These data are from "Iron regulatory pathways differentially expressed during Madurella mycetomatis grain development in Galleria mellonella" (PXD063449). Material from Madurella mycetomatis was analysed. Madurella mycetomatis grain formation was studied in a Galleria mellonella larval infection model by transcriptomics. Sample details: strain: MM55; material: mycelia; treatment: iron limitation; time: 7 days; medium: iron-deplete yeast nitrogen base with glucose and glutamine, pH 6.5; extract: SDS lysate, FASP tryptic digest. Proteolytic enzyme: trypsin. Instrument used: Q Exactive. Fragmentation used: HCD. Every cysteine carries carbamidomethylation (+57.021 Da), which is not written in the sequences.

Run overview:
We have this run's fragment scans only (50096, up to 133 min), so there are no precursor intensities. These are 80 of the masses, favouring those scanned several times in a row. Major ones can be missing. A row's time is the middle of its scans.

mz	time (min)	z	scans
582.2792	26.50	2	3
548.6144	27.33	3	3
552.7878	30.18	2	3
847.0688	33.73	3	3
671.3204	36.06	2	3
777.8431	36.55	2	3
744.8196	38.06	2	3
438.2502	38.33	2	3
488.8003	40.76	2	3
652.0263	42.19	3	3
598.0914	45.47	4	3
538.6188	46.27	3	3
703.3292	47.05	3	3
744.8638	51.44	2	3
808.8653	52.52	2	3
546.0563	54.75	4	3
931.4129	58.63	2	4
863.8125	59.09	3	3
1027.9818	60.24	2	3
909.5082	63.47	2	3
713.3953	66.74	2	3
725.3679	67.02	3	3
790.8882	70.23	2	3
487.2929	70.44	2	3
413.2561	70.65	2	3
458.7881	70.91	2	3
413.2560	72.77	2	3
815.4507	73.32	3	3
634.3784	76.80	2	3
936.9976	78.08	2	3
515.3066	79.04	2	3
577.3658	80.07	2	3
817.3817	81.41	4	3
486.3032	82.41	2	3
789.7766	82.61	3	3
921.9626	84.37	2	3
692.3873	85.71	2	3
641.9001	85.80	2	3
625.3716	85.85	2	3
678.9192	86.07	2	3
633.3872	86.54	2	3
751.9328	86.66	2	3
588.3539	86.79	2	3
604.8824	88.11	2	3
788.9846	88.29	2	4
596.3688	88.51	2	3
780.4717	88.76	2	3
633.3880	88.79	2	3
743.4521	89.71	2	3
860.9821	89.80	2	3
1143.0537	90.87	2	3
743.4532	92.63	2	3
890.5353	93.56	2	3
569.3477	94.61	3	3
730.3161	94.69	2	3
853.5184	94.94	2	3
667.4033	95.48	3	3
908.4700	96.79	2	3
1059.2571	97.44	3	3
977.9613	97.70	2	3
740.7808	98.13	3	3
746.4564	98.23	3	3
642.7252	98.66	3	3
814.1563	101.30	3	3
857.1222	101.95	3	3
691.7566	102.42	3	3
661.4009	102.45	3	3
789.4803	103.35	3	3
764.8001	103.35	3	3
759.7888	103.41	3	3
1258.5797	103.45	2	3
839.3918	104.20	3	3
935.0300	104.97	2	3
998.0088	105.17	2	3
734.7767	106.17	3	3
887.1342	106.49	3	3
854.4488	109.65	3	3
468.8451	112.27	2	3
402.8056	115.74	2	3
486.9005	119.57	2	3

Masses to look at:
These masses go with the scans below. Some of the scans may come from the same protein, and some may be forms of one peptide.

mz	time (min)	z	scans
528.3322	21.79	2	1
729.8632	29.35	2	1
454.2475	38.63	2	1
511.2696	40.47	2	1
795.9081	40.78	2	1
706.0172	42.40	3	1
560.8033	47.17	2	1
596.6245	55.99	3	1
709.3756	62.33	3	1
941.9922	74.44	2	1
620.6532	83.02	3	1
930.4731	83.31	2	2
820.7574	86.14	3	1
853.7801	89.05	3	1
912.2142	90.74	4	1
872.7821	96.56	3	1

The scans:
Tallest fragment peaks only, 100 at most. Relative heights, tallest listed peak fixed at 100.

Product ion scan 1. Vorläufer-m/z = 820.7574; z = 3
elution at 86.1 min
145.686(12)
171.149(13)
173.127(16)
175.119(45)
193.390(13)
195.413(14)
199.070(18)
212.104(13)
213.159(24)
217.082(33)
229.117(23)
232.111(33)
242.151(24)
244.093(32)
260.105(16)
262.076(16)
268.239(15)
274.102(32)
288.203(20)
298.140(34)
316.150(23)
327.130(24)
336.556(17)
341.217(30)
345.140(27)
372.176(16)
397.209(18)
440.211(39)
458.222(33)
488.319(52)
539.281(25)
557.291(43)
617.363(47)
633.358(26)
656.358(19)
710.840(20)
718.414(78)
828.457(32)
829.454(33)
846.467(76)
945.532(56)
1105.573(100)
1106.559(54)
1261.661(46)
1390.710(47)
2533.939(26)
Leading candidate: TDGALVVVDTVEGVCVQTETVLR
Match probability: 0.99
Lower-ranked matches: none
From: Elongation factor 2 (MMYC01_204380, A0A175W8E2)
Identified fragments: y1 at 175.119, y2 at 288.203, y4 at 488.319, y5 at 617.363, y6 at 718.414, y7 at 846.467, y8 at 945.532, y9 at 1105.573, y11 at 1261.661, y12 at 1390.710, b2 at 217.082, b3 at 274.102, b4 at 345.140, b5 at 458.222, b6 at 557.291, b7 at 656.358, y7-H2O at 828.457, y7-NH3 at 829.454, b2-H2O at 199.070, b4-H2O at 327.130, b5-H2O at 440.211, b6-H2O at 539.281, internal LV at 213.159, internal VE at 229.117, internal VC-CO at 232.111, internal GAL at 242.151, internal DGA at 244.093, internal VC at 260.105, internal VDT-H2O at 298.140, internal VDT at 316.150, internal GALV at 341.217

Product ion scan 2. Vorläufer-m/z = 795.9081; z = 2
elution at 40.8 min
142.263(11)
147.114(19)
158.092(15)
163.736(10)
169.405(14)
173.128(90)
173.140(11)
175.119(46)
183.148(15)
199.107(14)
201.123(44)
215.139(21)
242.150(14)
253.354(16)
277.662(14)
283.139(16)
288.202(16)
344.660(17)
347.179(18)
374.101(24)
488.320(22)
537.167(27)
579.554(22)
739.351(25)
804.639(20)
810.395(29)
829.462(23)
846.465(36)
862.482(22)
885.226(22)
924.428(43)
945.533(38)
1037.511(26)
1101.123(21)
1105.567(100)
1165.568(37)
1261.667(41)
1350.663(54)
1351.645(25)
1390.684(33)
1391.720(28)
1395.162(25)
Against scan 1, the neutral mass is about 869.45 Da lighter. Recurring here: scan 1's y1, y2, y4, y7, y8, y9, y11 and y12.
Leading candidate: TVEGVCVQTETVLR
Match probability: 0.99
Lower-ranked matches: none
From: Elongation factor 2 (MMYC01_204380, A0A175W8E2)
Identified fragments: y1 at 175.119, y2 at 288.202, y4 at 488.320, y7 at 846.465, y8 at 945.533, y9 at 1105.567, y11 at 1261.667, y12 at 1390.684, b2 at 201.123, y1-NH3 at 158.092, a2 at 173.128

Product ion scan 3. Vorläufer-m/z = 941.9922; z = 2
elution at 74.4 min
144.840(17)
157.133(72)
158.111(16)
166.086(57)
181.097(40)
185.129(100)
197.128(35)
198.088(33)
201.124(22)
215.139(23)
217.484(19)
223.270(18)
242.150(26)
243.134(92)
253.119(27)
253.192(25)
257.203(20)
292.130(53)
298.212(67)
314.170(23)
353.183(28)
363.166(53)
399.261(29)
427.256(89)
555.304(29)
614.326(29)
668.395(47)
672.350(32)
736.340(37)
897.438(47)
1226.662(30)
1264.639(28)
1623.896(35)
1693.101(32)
Leading candidate: ALLELQVSKEDLYQSF
Match probability: 0.90
Lower-ranked matches: none
From: Elongation factor 2 (MMYC01_204380, A0A175W8E2)
Identified fragments: y1 at 166.086, y2 at 253.119, b2 at 185.129, b3 at 298.212, b4 at 427.256, b6 at 668.395, b11 at 1226.662, y3-H2O at 363.166, a2 at 157.133, a4 at 399.261, internal LE-CO at 215.139, internal LQ at 242.150, internal LE at 243.134, internal YQ at 292.130

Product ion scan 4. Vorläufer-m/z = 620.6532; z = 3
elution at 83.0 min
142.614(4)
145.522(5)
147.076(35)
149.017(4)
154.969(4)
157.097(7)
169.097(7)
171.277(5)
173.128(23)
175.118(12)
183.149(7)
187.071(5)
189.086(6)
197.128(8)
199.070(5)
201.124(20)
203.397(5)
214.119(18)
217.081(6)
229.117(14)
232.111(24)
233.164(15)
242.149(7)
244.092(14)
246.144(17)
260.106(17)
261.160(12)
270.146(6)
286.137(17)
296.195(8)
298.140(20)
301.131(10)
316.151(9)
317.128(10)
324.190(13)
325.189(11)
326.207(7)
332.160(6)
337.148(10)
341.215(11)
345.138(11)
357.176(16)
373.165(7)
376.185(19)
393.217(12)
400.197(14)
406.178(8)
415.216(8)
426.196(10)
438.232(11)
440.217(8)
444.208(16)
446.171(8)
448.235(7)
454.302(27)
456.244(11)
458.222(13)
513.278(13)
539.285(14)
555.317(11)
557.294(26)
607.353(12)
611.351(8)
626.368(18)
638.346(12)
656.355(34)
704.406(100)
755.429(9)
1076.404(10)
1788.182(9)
Leading candidate: VTDGALVVVDTVEGVCVQ
Match probability: 0.99
Lower-ranked matches: none
From: Elongation factor 2 (MMYC01_204380, A0A175W8E2)
Identified fragments: y1 at 147.076, y2 at 246.144, y3 at 406.178, b2 at 201.124, b3 at 316.151, b5 at 444.208, b6 at 557.294, b7 at 656.355, b8 at 755.429, y2-NH3 at 229.117, b3-H2O at 298.140, b5-H2O at 426.196, b6-H2O at 539.285, b7-H2O at 638.346, a2 at 173.128, internal GAL at 242.149, internal DGA at 244.092, internal VEG at 286.137, internal GVC at 317.128, internal GALV at 341.215, internal TDGA at 345.138, internal DGAL at 357.176, internal VVDT at 415.216, internal EGVC at 446.171

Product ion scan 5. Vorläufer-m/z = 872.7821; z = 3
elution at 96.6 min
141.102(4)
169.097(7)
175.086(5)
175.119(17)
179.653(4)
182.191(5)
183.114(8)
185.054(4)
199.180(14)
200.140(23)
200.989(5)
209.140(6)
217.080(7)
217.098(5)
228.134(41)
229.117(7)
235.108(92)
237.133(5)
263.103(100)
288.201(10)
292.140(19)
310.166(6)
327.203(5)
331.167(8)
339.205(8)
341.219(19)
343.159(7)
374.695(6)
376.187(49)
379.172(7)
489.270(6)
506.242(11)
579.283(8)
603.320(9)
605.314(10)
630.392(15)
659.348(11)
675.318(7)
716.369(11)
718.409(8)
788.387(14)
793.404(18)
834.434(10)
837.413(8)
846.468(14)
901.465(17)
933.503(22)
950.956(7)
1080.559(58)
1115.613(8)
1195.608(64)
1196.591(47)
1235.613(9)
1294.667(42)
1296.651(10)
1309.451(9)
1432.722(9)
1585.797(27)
Leading candidate: DFLINLIDSPGHVDFSSEVTAALR
Match probability: 0.99
Lower-ranked matches: none
From: Elongation factor 2 (MMYC01_204380, A0A175W8E2)
Identified fragments: y1 at 175.119, y2 at 288.201, y6 at 630.392, y8 at 846.468, y9 at 933.503, y10 at 1080.559, y11 at 1195.608, y12 at 1294.667, y13^2+ at 716.369, y15 at 1585.797, y15^2+ at 793.404, y23^3+ at 834.434, b2 at 263.103, b3 at 376.187, b4 at 489.270, b5 at 603.320, a2 at 235.108, internal IN-CO at 200.140, internal HV-CO at 209.140, internal SE at 217.080, internal IN at 228.134, internal ID at 229.117, internal HV at 237.133, internal PGH at 292.140, internal LIN at 341.219, internal SPGH at 379.172

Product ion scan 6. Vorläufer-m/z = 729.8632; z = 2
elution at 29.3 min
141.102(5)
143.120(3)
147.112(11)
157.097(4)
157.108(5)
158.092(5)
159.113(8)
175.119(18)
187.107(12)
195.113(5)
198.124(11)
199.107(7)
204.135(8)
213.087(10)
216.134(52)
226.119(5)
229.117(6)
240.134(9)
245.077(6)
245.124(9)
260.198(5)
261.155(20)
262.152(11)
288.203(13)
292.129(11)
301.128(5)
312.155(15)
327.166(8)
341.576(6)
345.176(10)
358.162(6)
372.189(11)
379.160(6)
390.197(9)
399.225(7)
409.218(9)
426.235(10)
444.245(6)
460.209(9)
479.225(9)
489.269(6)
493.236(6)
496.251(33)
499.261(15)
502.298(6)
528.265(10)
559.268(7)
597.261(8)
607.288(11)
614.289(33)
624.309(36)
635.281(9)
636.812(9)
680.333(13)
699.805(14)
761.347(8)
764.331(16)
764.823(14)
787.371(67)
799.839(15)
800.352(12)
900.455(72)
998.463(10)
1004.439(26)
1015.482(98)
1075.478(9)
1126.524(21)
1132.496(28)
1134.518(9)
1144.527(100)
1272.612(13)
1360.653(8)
Leading candidate: VSKEDLYQSFSR
Match probability: 0.99
Lower-ranked matches: none
From: Elongation factor 2 (MMYC01_204380, A0A175W8E2)
Identified fragments: y1 at 175.119, y2 at 262.152, y3 at 409.218, y4 at 496.251, y5 at 624.309, y6 at 787.371, y7 at 900.455, y8 at 1015.482, y9 at 1144.527, y10 at 1272.612, y10^2+ at 636.812, y11^2+ at 680.333, b2 at 187.107, b4 at 444.245, b5 at 559.268, y1-H2O at 157.108, y1-NH3 at 158.092, y2-NH3 at 245.124, y4-NH3 at 479.225, y5-NH3 at 607.288, y8-NH3 at 998.463, y9-H2O at 1126.524, b4-H2O at 426.235, a2 at 159.113, internal SK-H2O at 198.124, internal SK at 216.134, internal DL at 229.117, internal ED at 245.077, internal YQ at 292.129, internal SKE-H2O at 327.166, internal SKE at 345.176, internal EDL at 358.162, internal YQS at 379.160

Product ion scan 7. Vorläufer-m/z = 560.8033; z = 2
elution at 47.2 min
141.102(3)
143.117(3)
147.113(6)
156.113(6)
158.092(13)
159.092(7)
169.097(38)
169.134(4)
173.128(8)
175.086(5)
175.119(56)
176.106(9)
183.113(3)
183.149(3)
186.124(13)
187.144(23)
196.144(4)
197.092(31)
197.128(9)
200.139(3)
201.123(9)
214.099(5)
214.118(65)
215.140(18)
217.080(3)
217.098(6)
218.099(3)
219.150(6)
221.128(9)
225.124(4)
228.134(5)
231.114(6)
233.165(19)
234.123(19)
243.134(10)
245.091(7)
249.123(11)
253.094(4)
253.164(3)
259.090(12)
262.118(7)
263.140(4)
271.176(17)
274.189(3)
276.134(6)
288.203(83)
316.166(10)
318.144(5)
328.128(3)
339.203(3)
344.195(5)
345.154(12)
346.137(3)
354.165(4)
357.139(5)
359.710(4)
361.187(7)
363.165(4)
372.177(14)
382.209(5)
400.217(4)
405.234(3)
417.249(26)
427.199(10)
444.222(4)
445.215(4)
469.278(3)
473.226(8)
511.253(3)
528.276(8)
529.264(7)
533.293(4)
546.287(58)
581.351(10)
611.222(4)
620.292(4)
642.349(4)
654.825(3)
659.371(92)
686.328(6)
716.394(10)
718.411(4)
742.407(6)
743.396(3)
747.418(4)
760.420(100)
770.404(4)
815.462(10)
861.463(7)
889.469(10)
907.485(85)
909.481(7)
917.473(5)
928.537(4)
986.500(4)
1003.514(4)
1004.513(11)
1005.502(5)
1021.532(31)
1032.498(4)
Leading candidate: VNFTIEEIR
Match probability: 0.99
Lower-ranked matches: none
From: Elongation factor 2 (MMYC01_204380, A0A175W8E2)
Identified fragments: y1 at 175.119, y2 at 288.203, y3 at 417.249, y4 at 546.287, y5 at 659.371, y6 at 760.420, y7 at 907.485, y8 at 1021.532, b2 at 214.118, b3 at 361.187, y1-NH3 at 158.092, y2-NH3 at 271.176, y3-NH3 at 400.217, y4-H2O at 528.276, y4-NH3 at 529.264, y5-NH3 at 642.349, y6-H2O at 742.407, y6-NH3 at 743.396, y7-H2O at 889.469, y8-H2O at 1003.514, y8-NH3 at 1004.513, b2-NH3 at 197.092, b4-H2O at 444.222, a2 at 186.124, internal TI-CO at 187.144, internal TI-H2O at 197.128, internal TI at 215.140, internal FT-CO at 221.128, internal IE-H2O at 225.124, internal FT-H2O at 231.114, internal NF-CO at 234.123, internal IE at 243.134, internal FT at 249.123, internal EE at 259.090, internal NF at 262.118, internal NFT-H2O at 345.154, internal IEE-H2O at 354.165, internal NFT at 363.165, internal IEE at 372.177, internal TIEE at 473.226

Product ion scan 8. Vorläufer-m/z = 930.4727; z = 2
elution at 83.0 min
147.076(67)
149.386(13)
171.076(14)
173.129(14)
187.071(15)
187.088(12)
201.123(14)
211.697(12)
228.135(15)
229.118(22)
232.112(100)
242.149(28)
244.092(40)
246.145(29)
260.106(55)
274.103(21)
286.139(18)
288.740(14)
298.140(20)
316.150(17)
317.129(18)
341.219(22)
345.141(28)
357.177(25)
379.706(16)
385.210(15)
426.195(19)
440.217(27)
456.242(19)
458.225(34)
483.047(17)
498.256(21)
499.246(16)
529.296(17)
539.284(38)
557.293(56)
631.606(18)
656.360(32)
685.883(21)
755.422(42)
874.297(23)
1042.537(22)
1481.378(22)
Same neutral mass as scan 4, in a different charge state and at about the same time. The peaks in common include scan 4's b2, b3, b6, b7, b8, y1 and y2.
Leading candidate: VTDGALVVVDTVEGVCVQ
Match probability: 0.90
Lower-ranked matches: none
From: Elongation factor 2 (MMYC01_204380, A0A175W8E2)
Identified fragments: y1 at 147.076, y2 at 246.145, b2 at 201.123, b3 at 316.150, b6 at 557.293, b7 at 656.360, b8 at 755.422, y2-H2O at 228.135, y2-NH3 at 229.118, b3-H2O at 298.140, b5-H2O at 426.195, b6-H2O at 539.284, a2 at 173.129, a6 at 529.296, internal GAL at 242.149, internal DGA at 244.092, internal TDG at 274.103, internal VEG at 286.139, internal GVC at 317.129, internal GALV at 341.219, internal TDGA at 345.141, internal DGAL at 357.177, internal VEGV at 385.210

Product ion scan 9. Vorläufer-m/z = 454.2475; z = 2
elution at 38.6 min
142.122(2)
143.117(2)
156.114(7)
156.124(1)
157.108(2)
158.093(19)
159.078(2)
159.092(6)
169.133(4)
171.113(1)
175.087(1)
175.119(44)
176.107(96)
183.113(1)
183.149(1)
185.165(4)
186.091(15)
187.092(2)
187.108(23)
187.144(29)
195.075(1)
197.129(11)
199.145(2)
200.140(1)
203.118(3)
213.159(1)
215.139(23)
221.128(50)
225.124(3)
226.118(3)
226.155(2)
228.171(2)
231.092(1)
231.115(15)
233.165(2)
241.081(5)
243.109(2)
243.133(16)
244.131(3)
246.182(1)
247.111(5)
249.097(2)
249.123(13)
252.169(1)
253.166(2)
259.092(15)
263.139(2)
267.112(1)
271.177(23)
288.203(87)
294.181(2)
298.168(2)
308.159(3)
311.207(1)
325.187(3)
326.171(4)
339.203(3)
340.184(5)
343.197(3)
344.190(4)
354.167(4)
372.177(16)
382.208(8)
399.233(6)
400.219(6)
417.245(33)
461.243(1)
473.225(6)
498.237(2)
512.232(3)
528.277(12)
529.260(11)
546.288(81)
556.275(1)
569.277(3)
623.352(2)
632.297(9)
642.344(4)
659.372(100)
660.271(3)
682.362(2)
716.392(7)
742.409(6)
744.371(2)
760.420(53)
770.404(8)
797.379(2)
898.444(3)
Against scan 7, the neutral mass is about 213.11 Da lighter. Shared peaks include that scan's y1, y2, y3, y4, y5 and y6.
Leading candidate: FTIEEIR
Match probability: 0.99
Lower-ranked matches: none
From: Elongation factor 2 (MMYC01_204380, A0A175W8E2)
Identified fragments: y1 at 175.119, y2 at 288.203, y3 at 417.245, y4 at 546.288, y5 at 659.372, y6 at 760.420, b2 at 249.123, y1-H2O at 157.108, y1-NH3 at 158.093, y2-NH3 at 271.177, y3-H2O at 399.233, y3-NH3 at 400.219, y4-H2O at 528.277, y4-NH3 at 529.260, y5-NH3 at 642.344, y6-H2O at 742.409, b2-H2O at 231.115, a2 at 221.128, internal TI-CO at 187.144, internal TI-H2O at 197.129, internal TI at 215.139, internal IE-H2O at 225.124, internal EE-H2O at 241.081, internal IE at 243.133, internal EE at 259.092, internal IEE-H2O at 354.167, internal IEE at 372.177, internal TIEE at 473.225

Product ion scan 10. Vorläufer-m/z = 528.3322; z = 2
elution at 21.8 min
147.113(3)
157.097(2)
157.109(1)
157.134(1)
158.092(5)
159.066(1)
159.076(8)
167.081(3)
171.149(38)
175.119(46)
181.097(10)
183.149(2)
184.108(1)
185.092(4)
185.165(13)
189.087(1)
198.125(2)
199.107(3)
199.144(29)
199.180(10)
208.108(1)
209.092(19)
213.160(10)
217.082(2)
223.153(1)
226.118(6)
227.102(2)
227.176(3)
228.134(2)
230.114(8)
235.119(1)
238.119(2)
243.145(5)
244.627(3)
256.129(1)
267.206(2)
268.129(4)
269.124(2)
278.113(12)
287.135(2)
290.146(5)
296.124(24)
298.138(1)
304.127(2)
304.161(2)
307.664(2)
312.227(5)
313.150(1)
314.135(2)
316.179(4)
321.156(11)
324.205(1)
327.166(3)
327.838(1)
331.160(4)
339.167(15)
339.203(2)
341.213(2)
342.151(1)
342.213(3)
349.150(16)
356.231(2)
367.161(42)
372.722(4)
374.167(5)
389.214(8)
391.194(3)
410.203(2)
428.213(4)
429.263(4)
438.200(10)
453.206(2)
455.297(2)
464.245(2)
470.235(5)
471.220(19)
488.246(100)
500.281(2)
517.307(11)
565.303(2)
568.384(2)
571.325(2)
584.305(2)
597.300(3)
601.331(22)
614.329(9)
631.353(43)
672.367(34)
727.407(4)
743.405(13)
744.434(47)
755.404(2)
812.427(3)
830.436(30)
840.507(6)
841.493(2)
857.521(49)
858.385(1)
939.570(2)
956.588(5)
Leading candidate: VVIINKVDR
Match probability: 0.99
Lower-ranked matches: none
From: Elongation factor 2 (MMYC01_204380, A0A175W8E2)
Identified fragments: y1 at 175.119, y2 at 290.146, y3 at 389.214, y4 at 517.307, y5 at 631.353, y5^2+ at 316.179, y6 at 744.434, y6^2+ at 372.722, y7 at 857.521, y7^2+ at 429.263, y8 at 956.588, b2 at 199.144, b3 at 312.227, y1-H2O at 157.109, y1-NH3 at 158.092, y4-NH3 at 500.281, y5-NH3 at 614.329, y5-NH3^2+ at 307.664, y6-NH3 at 727.407, y8-NH3 at 939.570, a2 at 171.149, internal NKV at 342.213, internal INK at 356.231, internal INKV at 455.297

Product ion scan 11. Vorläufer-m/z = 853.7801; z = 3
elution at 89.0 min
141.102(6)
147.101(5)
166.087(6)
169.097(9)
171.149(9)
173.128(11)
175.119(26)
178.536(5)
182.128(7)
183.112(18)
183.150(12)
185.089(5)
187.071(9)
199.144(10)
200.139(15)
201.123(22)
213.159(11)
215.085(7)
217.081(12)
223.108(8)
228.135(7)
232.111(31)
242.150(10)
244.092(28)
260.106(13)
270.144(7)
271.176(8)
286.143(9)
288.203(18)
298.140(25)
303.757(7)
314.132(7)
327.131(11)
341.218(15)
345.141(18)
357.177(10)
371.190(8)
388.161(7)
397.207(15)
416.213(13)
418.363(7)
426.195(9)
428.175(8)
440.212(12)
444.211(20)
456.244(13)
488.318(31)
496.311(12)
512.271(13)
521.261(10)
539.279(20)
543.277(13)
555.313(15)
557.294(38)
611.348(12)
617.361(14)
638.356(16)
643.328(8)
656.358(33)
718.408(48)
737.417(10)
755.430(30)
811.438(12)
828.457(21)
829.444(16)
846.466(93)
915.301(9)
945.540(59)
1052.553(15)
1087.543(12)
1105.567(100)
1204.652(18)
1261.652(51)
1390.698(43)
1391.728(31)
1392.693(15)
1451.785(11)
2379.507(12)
Relative to scan 1, the neutral mass is about 99.07 Da heavier. Recurring here: that scan's y4, y5, y6, y7, y8, y9, y11 and y12. Shifted by that mass: scan 1's b4 to 444.211 (b5 here), b5 to 557.294 (b6 here), b6 to 656.358 (b7 here), b7 to 755.430 (b8 here).
Leading candidate: VTDGALVVVDTVEGVCVQTETVLR
Match probability: 0.99
Lower-ranked matches: none
From: Elongation factor 2 (MMYC01_204380, A0A175W8E2)
Identified fragments: y1 at 175.119, y2 at 288.203, y4 at 488.318, y5 at 617.361, y6 at 718.408, y7 at 846.466, y8 at 945.540, y9 at 1105.567, y11 at 1261.652, y12 at 1390.698, b2 at 201.123, b5 at 444.211, b6 at 557.294, b7 at 656.358, b8 at 755.430, y2-NH3 at 271.176, y7-H2O at 828.457, y7-NH3 at 829.444, b2-H2O at 183.112, b3-H2O at 298.140, b5-H2O at 426.195, b6-H2O at 539.279, b7-H2O at 638.356, b8-H2O at 737.417, b11-H2O at 1052.553, a2 at 173.128, a5 at 416.213, internal VV-CO at 171.149, internal EG at 187.071, internal VV at 199.144, internal VQ-CO at 200.139, internal LV at 213.159, internal TD at 217.081, internal VQ at 228.135, internal VC-CO at 232.111, internal GAL at 242.150, internal DGA at 244.092, internal VC at 260.106, internal GALV at 341.218, internal TDGA at 345.141, internal DGAL at 357.177

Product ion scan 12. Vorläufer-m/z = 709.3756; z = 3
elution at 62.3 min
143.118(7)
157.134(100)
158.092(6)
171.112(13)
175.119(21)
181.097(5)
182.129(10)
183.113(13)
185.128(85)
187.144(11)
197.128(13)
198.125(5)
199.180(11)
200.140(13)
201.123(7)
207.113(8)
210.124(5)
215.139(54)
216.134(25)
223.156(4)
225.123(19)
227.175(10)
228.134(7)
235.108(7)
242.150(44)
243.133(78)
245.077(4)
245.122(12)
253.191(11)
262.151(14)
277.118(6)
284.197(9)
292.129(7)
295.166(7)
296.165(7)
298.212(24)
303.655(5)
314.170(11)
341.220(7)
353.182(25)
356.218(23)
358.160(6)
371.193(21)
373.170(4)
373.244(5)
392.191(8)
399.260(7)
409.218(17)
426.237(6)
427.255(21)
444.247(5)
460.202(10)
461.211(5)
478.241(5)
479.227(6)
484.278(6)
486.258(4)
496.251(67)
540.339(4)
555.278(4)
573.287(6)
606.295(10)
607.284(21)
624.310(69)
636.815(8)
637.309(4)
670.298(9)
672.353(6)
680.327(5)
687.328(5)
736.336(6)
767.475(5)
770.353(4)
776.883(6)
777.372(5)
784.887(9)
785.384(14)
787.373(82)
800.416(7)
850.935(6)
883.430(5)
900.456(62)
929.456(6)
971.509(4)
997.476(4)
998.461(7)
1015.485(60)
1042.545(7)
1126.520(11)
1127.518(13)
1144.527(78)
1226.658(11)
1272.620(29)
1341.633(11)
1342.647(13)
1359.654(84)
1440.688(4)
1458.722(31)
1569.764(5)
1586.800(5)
Compared with scan 3, this peptide measures about 243.14 Da heavier. Shared peaks include that scan's b2, b3, b4 and b11. Moved by the same mass: that scan's y1 to 409.218 (y3 here), y2 to 496.251 (y4 here).
Leading candidate: ALLELQVSKEDLYQSFSR
Match probability: 0.99
Lower-ranked matches: none
From: Elongation factor 2 (MMYC01_204380, A0A175W8E2)
Identified fragments: y1 at 175.119, y2 at 262.151, y3 at 409.218, y4 at 496.251, y5 at 624.310, y6 at 787.373, y7 at 900.456, y8 at 1015.485, y9 at 1144.527, y10 at 1272.620, y10^2+ at 636.815, y11 at 1359.654, y11^2+ at 680.327, y12 at 1458.722, b2 at 185.128, b3 at 298.212, b4 at 427.255, b5 at 540.339, b11 at 1226.658, y1-NH3 at 158.092, y2-NH3 at 245.122, y3-NH3 at 392.191, y4-H2O at 478.241, y4-NH3 at 479.227, y5-H2O at 606.295, y5-NH3 at 607.284, y5-H2O^2+ at 303.655, y6-NH3 at 770.353, y7-NH3 at 883.430, y8-H2O at 997.476, y8-NH3 at 998.461, y9-H2O at 1126.520, y11-H2O at 1341.633, y13-NH3 at 1569.764, y13-H2O^2+ at 784.887, y13-NH3^2+ at 785.384, b15-NH3^2+ at 850.935, a2 at 157.134, a4 at 399.260, internal SK-H2O at 198.125, internal LL-CO at 199.180, internal QV-CO at 200.140, internal SF-CO at 207.113, internal LE-CO at 215.139, internal SK at 216.134, internal LE-H2O at 225.123, internal LL at 227.175, internal QV at 228.134, internal SF at 235.108, internal LQ at 242.150, internal LE at 243.133, internal ED at 245.077, internal YQ at 292.129, internal LQV at 341.220, internal ELQ-H2O at 353.182, internal LLE at 356.218, internal EDL at 358.160, internal ELQ at 371.193, internal KED at 373.170, internal VSKE at 444.247, internal SKED at 460.202, internal LELQ at 484.278, internal KEDL at 486.258, y9-H2O M+1 at 1127.518, y11-H2O M+1 at 1342.647

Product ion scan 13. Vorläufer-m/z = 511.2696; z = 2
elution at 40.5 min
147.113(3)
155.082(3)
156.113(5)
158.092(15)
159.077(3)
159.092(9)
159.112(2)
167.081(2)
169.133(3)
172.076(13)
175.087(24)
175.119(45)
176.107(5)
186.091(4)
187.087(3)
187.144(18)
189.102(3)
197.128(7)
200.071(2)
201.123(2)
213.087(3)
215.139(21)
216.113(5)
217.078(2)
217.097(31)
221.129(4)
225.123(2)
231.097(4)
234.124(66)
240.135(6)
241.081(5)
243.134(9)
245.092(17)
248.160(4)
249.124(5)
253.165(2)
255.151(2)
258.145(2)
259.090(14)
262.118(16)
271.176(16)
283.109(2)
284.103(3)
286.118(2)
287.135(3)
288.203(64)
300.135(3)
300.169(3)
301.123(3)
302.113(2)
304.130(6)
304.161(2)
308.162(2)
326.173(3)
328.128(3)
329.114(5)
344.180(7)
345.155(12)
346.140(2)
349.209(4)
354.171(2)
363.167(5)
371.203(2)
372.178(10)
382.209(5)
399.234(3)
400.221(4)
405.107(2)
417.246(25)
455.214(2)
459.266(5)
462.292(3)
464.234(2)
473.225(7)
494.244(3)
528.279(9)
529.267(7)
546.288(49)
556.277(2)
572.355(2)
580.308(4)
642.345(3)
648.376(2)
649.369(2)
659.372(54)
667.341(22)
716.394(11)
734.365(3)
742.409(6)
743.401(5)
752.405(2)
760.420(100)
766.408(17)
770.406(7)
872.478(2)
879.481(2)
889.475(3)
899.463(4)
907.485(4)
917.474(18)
Against scan 7, the neutral mass is about 99.07 Da lighter. The peaks in common include scan 7's y1, y2, y3, y4, y5, y6 and y7. Shifted by that mass: scan 7's b3 to 262.118 (b2 here).
Leading candidate: NFTIEEIR
Match probability: 0.99
Lower-ranked matches: none
From: Elongation factor 2 (MMYC01_204380, A0A175W8E2)
Identified fragments: y1 at 175.119, y2 at 288.203, y3 at 417.246, y4 at 546.288, y5 at 659.372, y6 at 760.420, y7 at 907.485, b2 at 262.118, b3 at 363.167, y1-NH3 at 158.092, y2-NH3 at 271.176, y3-H2O at 399.234, y3-NH3 at 400.221, y4-H2O at 528.279, y5-NH3 at 642.345, y6-H2O at 742.409, y6-NH3 at 743.401, y7-H2O at 889.475, b2-NH3 at 245.092, b3-H2O at 345.155, b3-NH3 at 346.140, a2 at 234.124, internal TI-CO at 187.144, internal TI-H2O at 197.128, internal TI at 215.139, internal FT-CO at 221.129, internal IE-H2O at 225.123, internal EE-CO at 231.097, internal EE-H2O at 241.081, internal IE at 243.134, internal FT at 249.124, internal EE at 259.090, internal TIE-H2O at 326.173, internal TIE at 344.180, internal IEE at 372.178, internal TIEE at 473.225

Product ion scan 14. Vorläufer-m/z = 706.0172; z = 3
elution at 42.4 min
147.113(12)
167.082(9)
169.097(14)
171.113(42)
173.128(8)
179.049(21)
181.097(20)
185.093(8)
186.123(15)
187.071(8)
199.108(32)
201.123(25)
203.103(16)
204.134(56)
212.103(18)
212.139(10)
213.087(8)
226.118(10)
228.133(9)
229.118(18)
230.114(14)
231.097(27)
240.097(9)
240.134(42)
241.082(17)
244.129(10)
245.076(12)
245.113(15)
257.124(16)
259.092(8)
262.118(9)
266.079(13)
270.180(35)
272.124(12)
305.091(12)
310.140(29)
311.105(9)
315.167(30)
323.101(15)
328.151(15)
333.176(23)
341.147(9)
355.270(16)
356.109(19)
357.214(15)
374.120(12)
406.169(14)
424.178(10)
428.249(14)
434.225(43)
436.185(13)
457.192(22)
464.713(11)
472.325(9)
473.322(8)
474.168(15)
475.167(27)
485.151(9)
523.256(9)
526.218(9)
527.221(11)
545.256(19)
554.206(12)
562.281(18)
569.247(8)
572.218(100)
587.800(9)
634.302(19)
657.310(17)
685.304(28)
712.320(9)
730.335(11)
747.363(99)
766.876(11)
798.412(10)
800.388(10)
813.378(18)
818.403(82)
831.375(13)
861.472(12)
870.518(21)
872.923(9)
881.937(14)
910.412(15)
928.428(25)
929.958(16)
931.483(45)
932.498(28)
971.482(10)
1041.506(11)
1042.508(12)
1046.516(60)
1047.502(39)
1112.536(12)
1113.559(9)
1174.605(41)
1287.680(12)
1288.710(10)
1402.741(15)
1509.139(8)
Leading candidate: GSLPTEEDIKDIAGQQTEGK
Match probability: 0.99
Lower-ranked matches: none
From: Elongation factor 2 (MMYC01_204380, A0A175W8E2)
Identified fragments: y1 at 147.113, y2 at 204.134, y3 at 333.176, y4 at 434.225, y5 at 562.281, y7 at 747.363, y8 at 818.403, y9 at 931.483, y10 at 1046.516, y11 at 1174.605, y11^2+ at 587.800, y12 at 1287.680, y17^2+ at 929.958, y2-H2O at 186.123, y3-H2O at 315.167, y5-NH3 at 545.256, y7-NH3 at 730.335, y8-H2O at 800.388, y16-NH3^2+ at 872.923, b3-H2O at 240.134, internal AGQ at 257.124, internal PTE-H2O at 310.140, internal PTE at 328.151, internal EED-H2O at 356.109, internal DIK at 357.214, internal EED at 374.120, internal KDIA at 428.249, internal PTEE at 457.192, internal TEED at 475.167, internal PTEED at 572.218, internal PTEEDI at 685.304

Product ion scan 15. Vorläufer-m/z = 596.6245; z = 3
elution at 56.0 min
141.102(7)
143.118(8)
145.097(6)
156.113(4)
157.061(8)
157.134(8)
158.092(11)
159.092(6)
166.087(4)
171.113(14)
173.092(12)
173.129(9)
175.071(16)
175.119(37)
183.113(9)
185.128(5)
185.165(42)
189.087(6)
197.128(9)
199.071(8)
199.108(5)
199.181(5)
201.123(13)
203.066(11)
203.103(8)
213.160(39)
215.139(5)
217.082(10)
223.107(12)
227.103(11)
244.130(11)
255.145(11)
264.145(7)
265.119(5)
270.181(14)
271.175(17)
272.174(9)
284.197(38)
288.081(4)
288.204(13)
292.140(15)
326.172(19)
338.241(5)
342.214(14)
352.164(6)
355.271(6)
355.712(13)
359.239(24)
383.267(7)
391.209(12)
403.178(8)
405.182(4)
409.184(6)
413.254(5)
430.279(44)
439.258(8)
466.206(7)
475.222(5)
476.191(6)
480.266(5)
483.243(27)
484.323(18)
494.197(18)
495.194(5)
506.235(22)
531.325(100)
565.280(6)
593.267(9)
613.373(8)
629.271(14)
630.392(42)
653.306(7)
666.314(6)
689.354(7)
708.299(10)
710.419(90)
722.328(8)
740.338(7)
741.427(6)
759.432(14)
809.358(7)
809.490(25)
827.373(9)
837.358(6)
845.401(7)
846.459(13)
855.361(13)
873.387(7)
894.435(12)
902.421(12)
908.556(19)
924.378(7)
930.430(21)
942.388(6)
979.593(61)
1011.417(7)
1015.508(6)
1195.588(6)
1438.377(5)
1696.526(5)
Compared with scan 5, this peptide measures about 828.47 Da lighter. Shared peaks include scan 5's y1, y2, y6, y8 and y11.
Leading candidate: DSPGHVDFSSEVTAALR
Match probability: 0.99
Lower-ranked matches: none
From: Elongation factor 2 (MMYC01_204380, A0A175W8E2)
Identified fragments: y1 at 175.119, y2 at 288.204, y3 at 359.239, y4 at 430.279, y5 at 531.325, y6 at 630.392, y7 at 759.432, y8 at 846.459, y11 at 1195.588, b2 at 203.066, b5 at 494.197, b6 at 593.267, b7 at 708.299, b8 at 855.361, b9 at 942.388, b12^2+ at 629.271, y1-NH3 at 158.092, y2-NH3 at 271.175, y3-NH3 at 342.214, y4-NH3 at 413.254, y6-NH3 at 613.373, y7-H2O at 741.427, b5-H2O at 476.191, b8-H2O at 837.358, b9-H2O at 924.378, b10-H2O at 1011.417, a2 at 175.071, a5 at 466.206, precursor^2+ at 894.435, internal TAA at 244.130, internal PGH at 292.140, internal PGHV at 391.209, internal SSEV at 403.178, internal GHVD at 409.184, internal PGHVD at 506.235, internal PGHVDF at 653.306

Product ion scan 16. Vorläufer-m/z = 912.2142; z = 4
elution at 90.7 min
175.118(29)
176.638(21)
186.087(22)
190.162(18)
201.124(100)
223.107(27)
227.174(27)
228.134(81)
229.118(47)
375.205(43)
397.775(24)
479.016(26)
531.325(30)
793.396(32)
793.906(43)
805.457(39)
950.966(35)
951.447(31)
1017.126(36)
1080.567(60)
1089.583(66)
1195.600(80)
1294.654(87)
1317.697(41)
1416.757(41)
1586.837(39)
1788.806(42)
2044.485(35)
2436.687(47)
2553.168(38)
Leading candidate: DIAGQQTEGKDFLINLIDSPGHVDFSSEVTAALR picked at isotope +2
Match probability: 0.60
Lower-ranked matches: none
From: Elongation factor 2 (MMYC01_204380, A0A175W8E2), if the peptide is right
Identified fragments: y1 at 175.118, y5 at 531.325, y10 at 1080.567, y11 at 1195.600, y12 at 1294.654, y15^2+ at 793.396, y18^2+ at 950.966, b2 at 229.118, a2 at 201.124

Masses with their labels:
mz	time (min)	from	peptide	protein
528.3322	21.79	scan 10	VVIINKVDR	Elongation factor 2 (A0A175W8E2)
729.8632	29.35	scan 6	VSKEDLYQSFSR	Elongation factor 2 (A0A175W8E2)
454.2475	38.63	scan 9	FTIEEIR	Elongation factor 2 (A0A175W8E2)
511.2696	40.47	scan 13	NFTIEEIR	Elongation factor 2 (A0A175W8E2)
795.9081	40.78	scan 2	TVEGVCVQTETVLR	Elongation factor 2 (A0A175W8E2)
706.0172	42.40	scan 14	GSLPTEEDIKDIAGQQTEGK	Elongation factor 2 (A0A175W8E2)
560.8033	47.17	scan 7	VNFTIEEIR	Elongation factor 2 (A0A175W8E2)
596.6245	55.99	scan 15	DSPGHVDFSSEVTAALR	Elongation factor 2 (A0A175W8E2)
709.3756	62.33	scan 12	ALLELQVSKEDLYQSFSR	Elongation factor 2 (A0A175W8E2)
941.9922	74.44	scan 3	ALLELQVSKEDLYQSF	Elongation factor 2 (A0A175W8E2)
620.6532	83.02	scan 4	VTDGALVVVDTVEGVCVQ	Elongation factor 2 (A0A175W8E2)
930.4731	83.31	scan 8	VTDGALVVVDTVEGVCVQ	Elongation factor 2 (A0A175W8E2)
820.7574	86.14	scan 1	TDGALVVVDTVEGVCVQTETVLR	Elongation factor 2 (A0A175W8E2)
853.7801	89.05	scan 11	VTDGALVVVDTVEGVCVQTETVLR	Elongation factor 2 (A0A175W8E2)
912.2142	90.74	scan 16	DIAGQQTEGKDFLINLIDSPGHVDFSSEVTAALR picked at isotope +2 (uncertain)	Elongation factor 2 (A0A175W8E2), if the peptide is right
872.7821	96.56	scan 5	DFLINLIDSPGHVDFSSEVTAALR	Elongation factor 2 (A0A175W8E2)

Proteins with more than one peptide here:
- Scans 1, 2, 3, 4, 5, 6, 7, 8, 9, 10, 11, 12, 13, 14 and 15: 14 peptides of Elongation factor 2 (MMYC01_204380, A0A175W8E2). These scans cover residues 2-10, 79-146 and 156-182 of its 846 residues. Scan 16 may belong here too.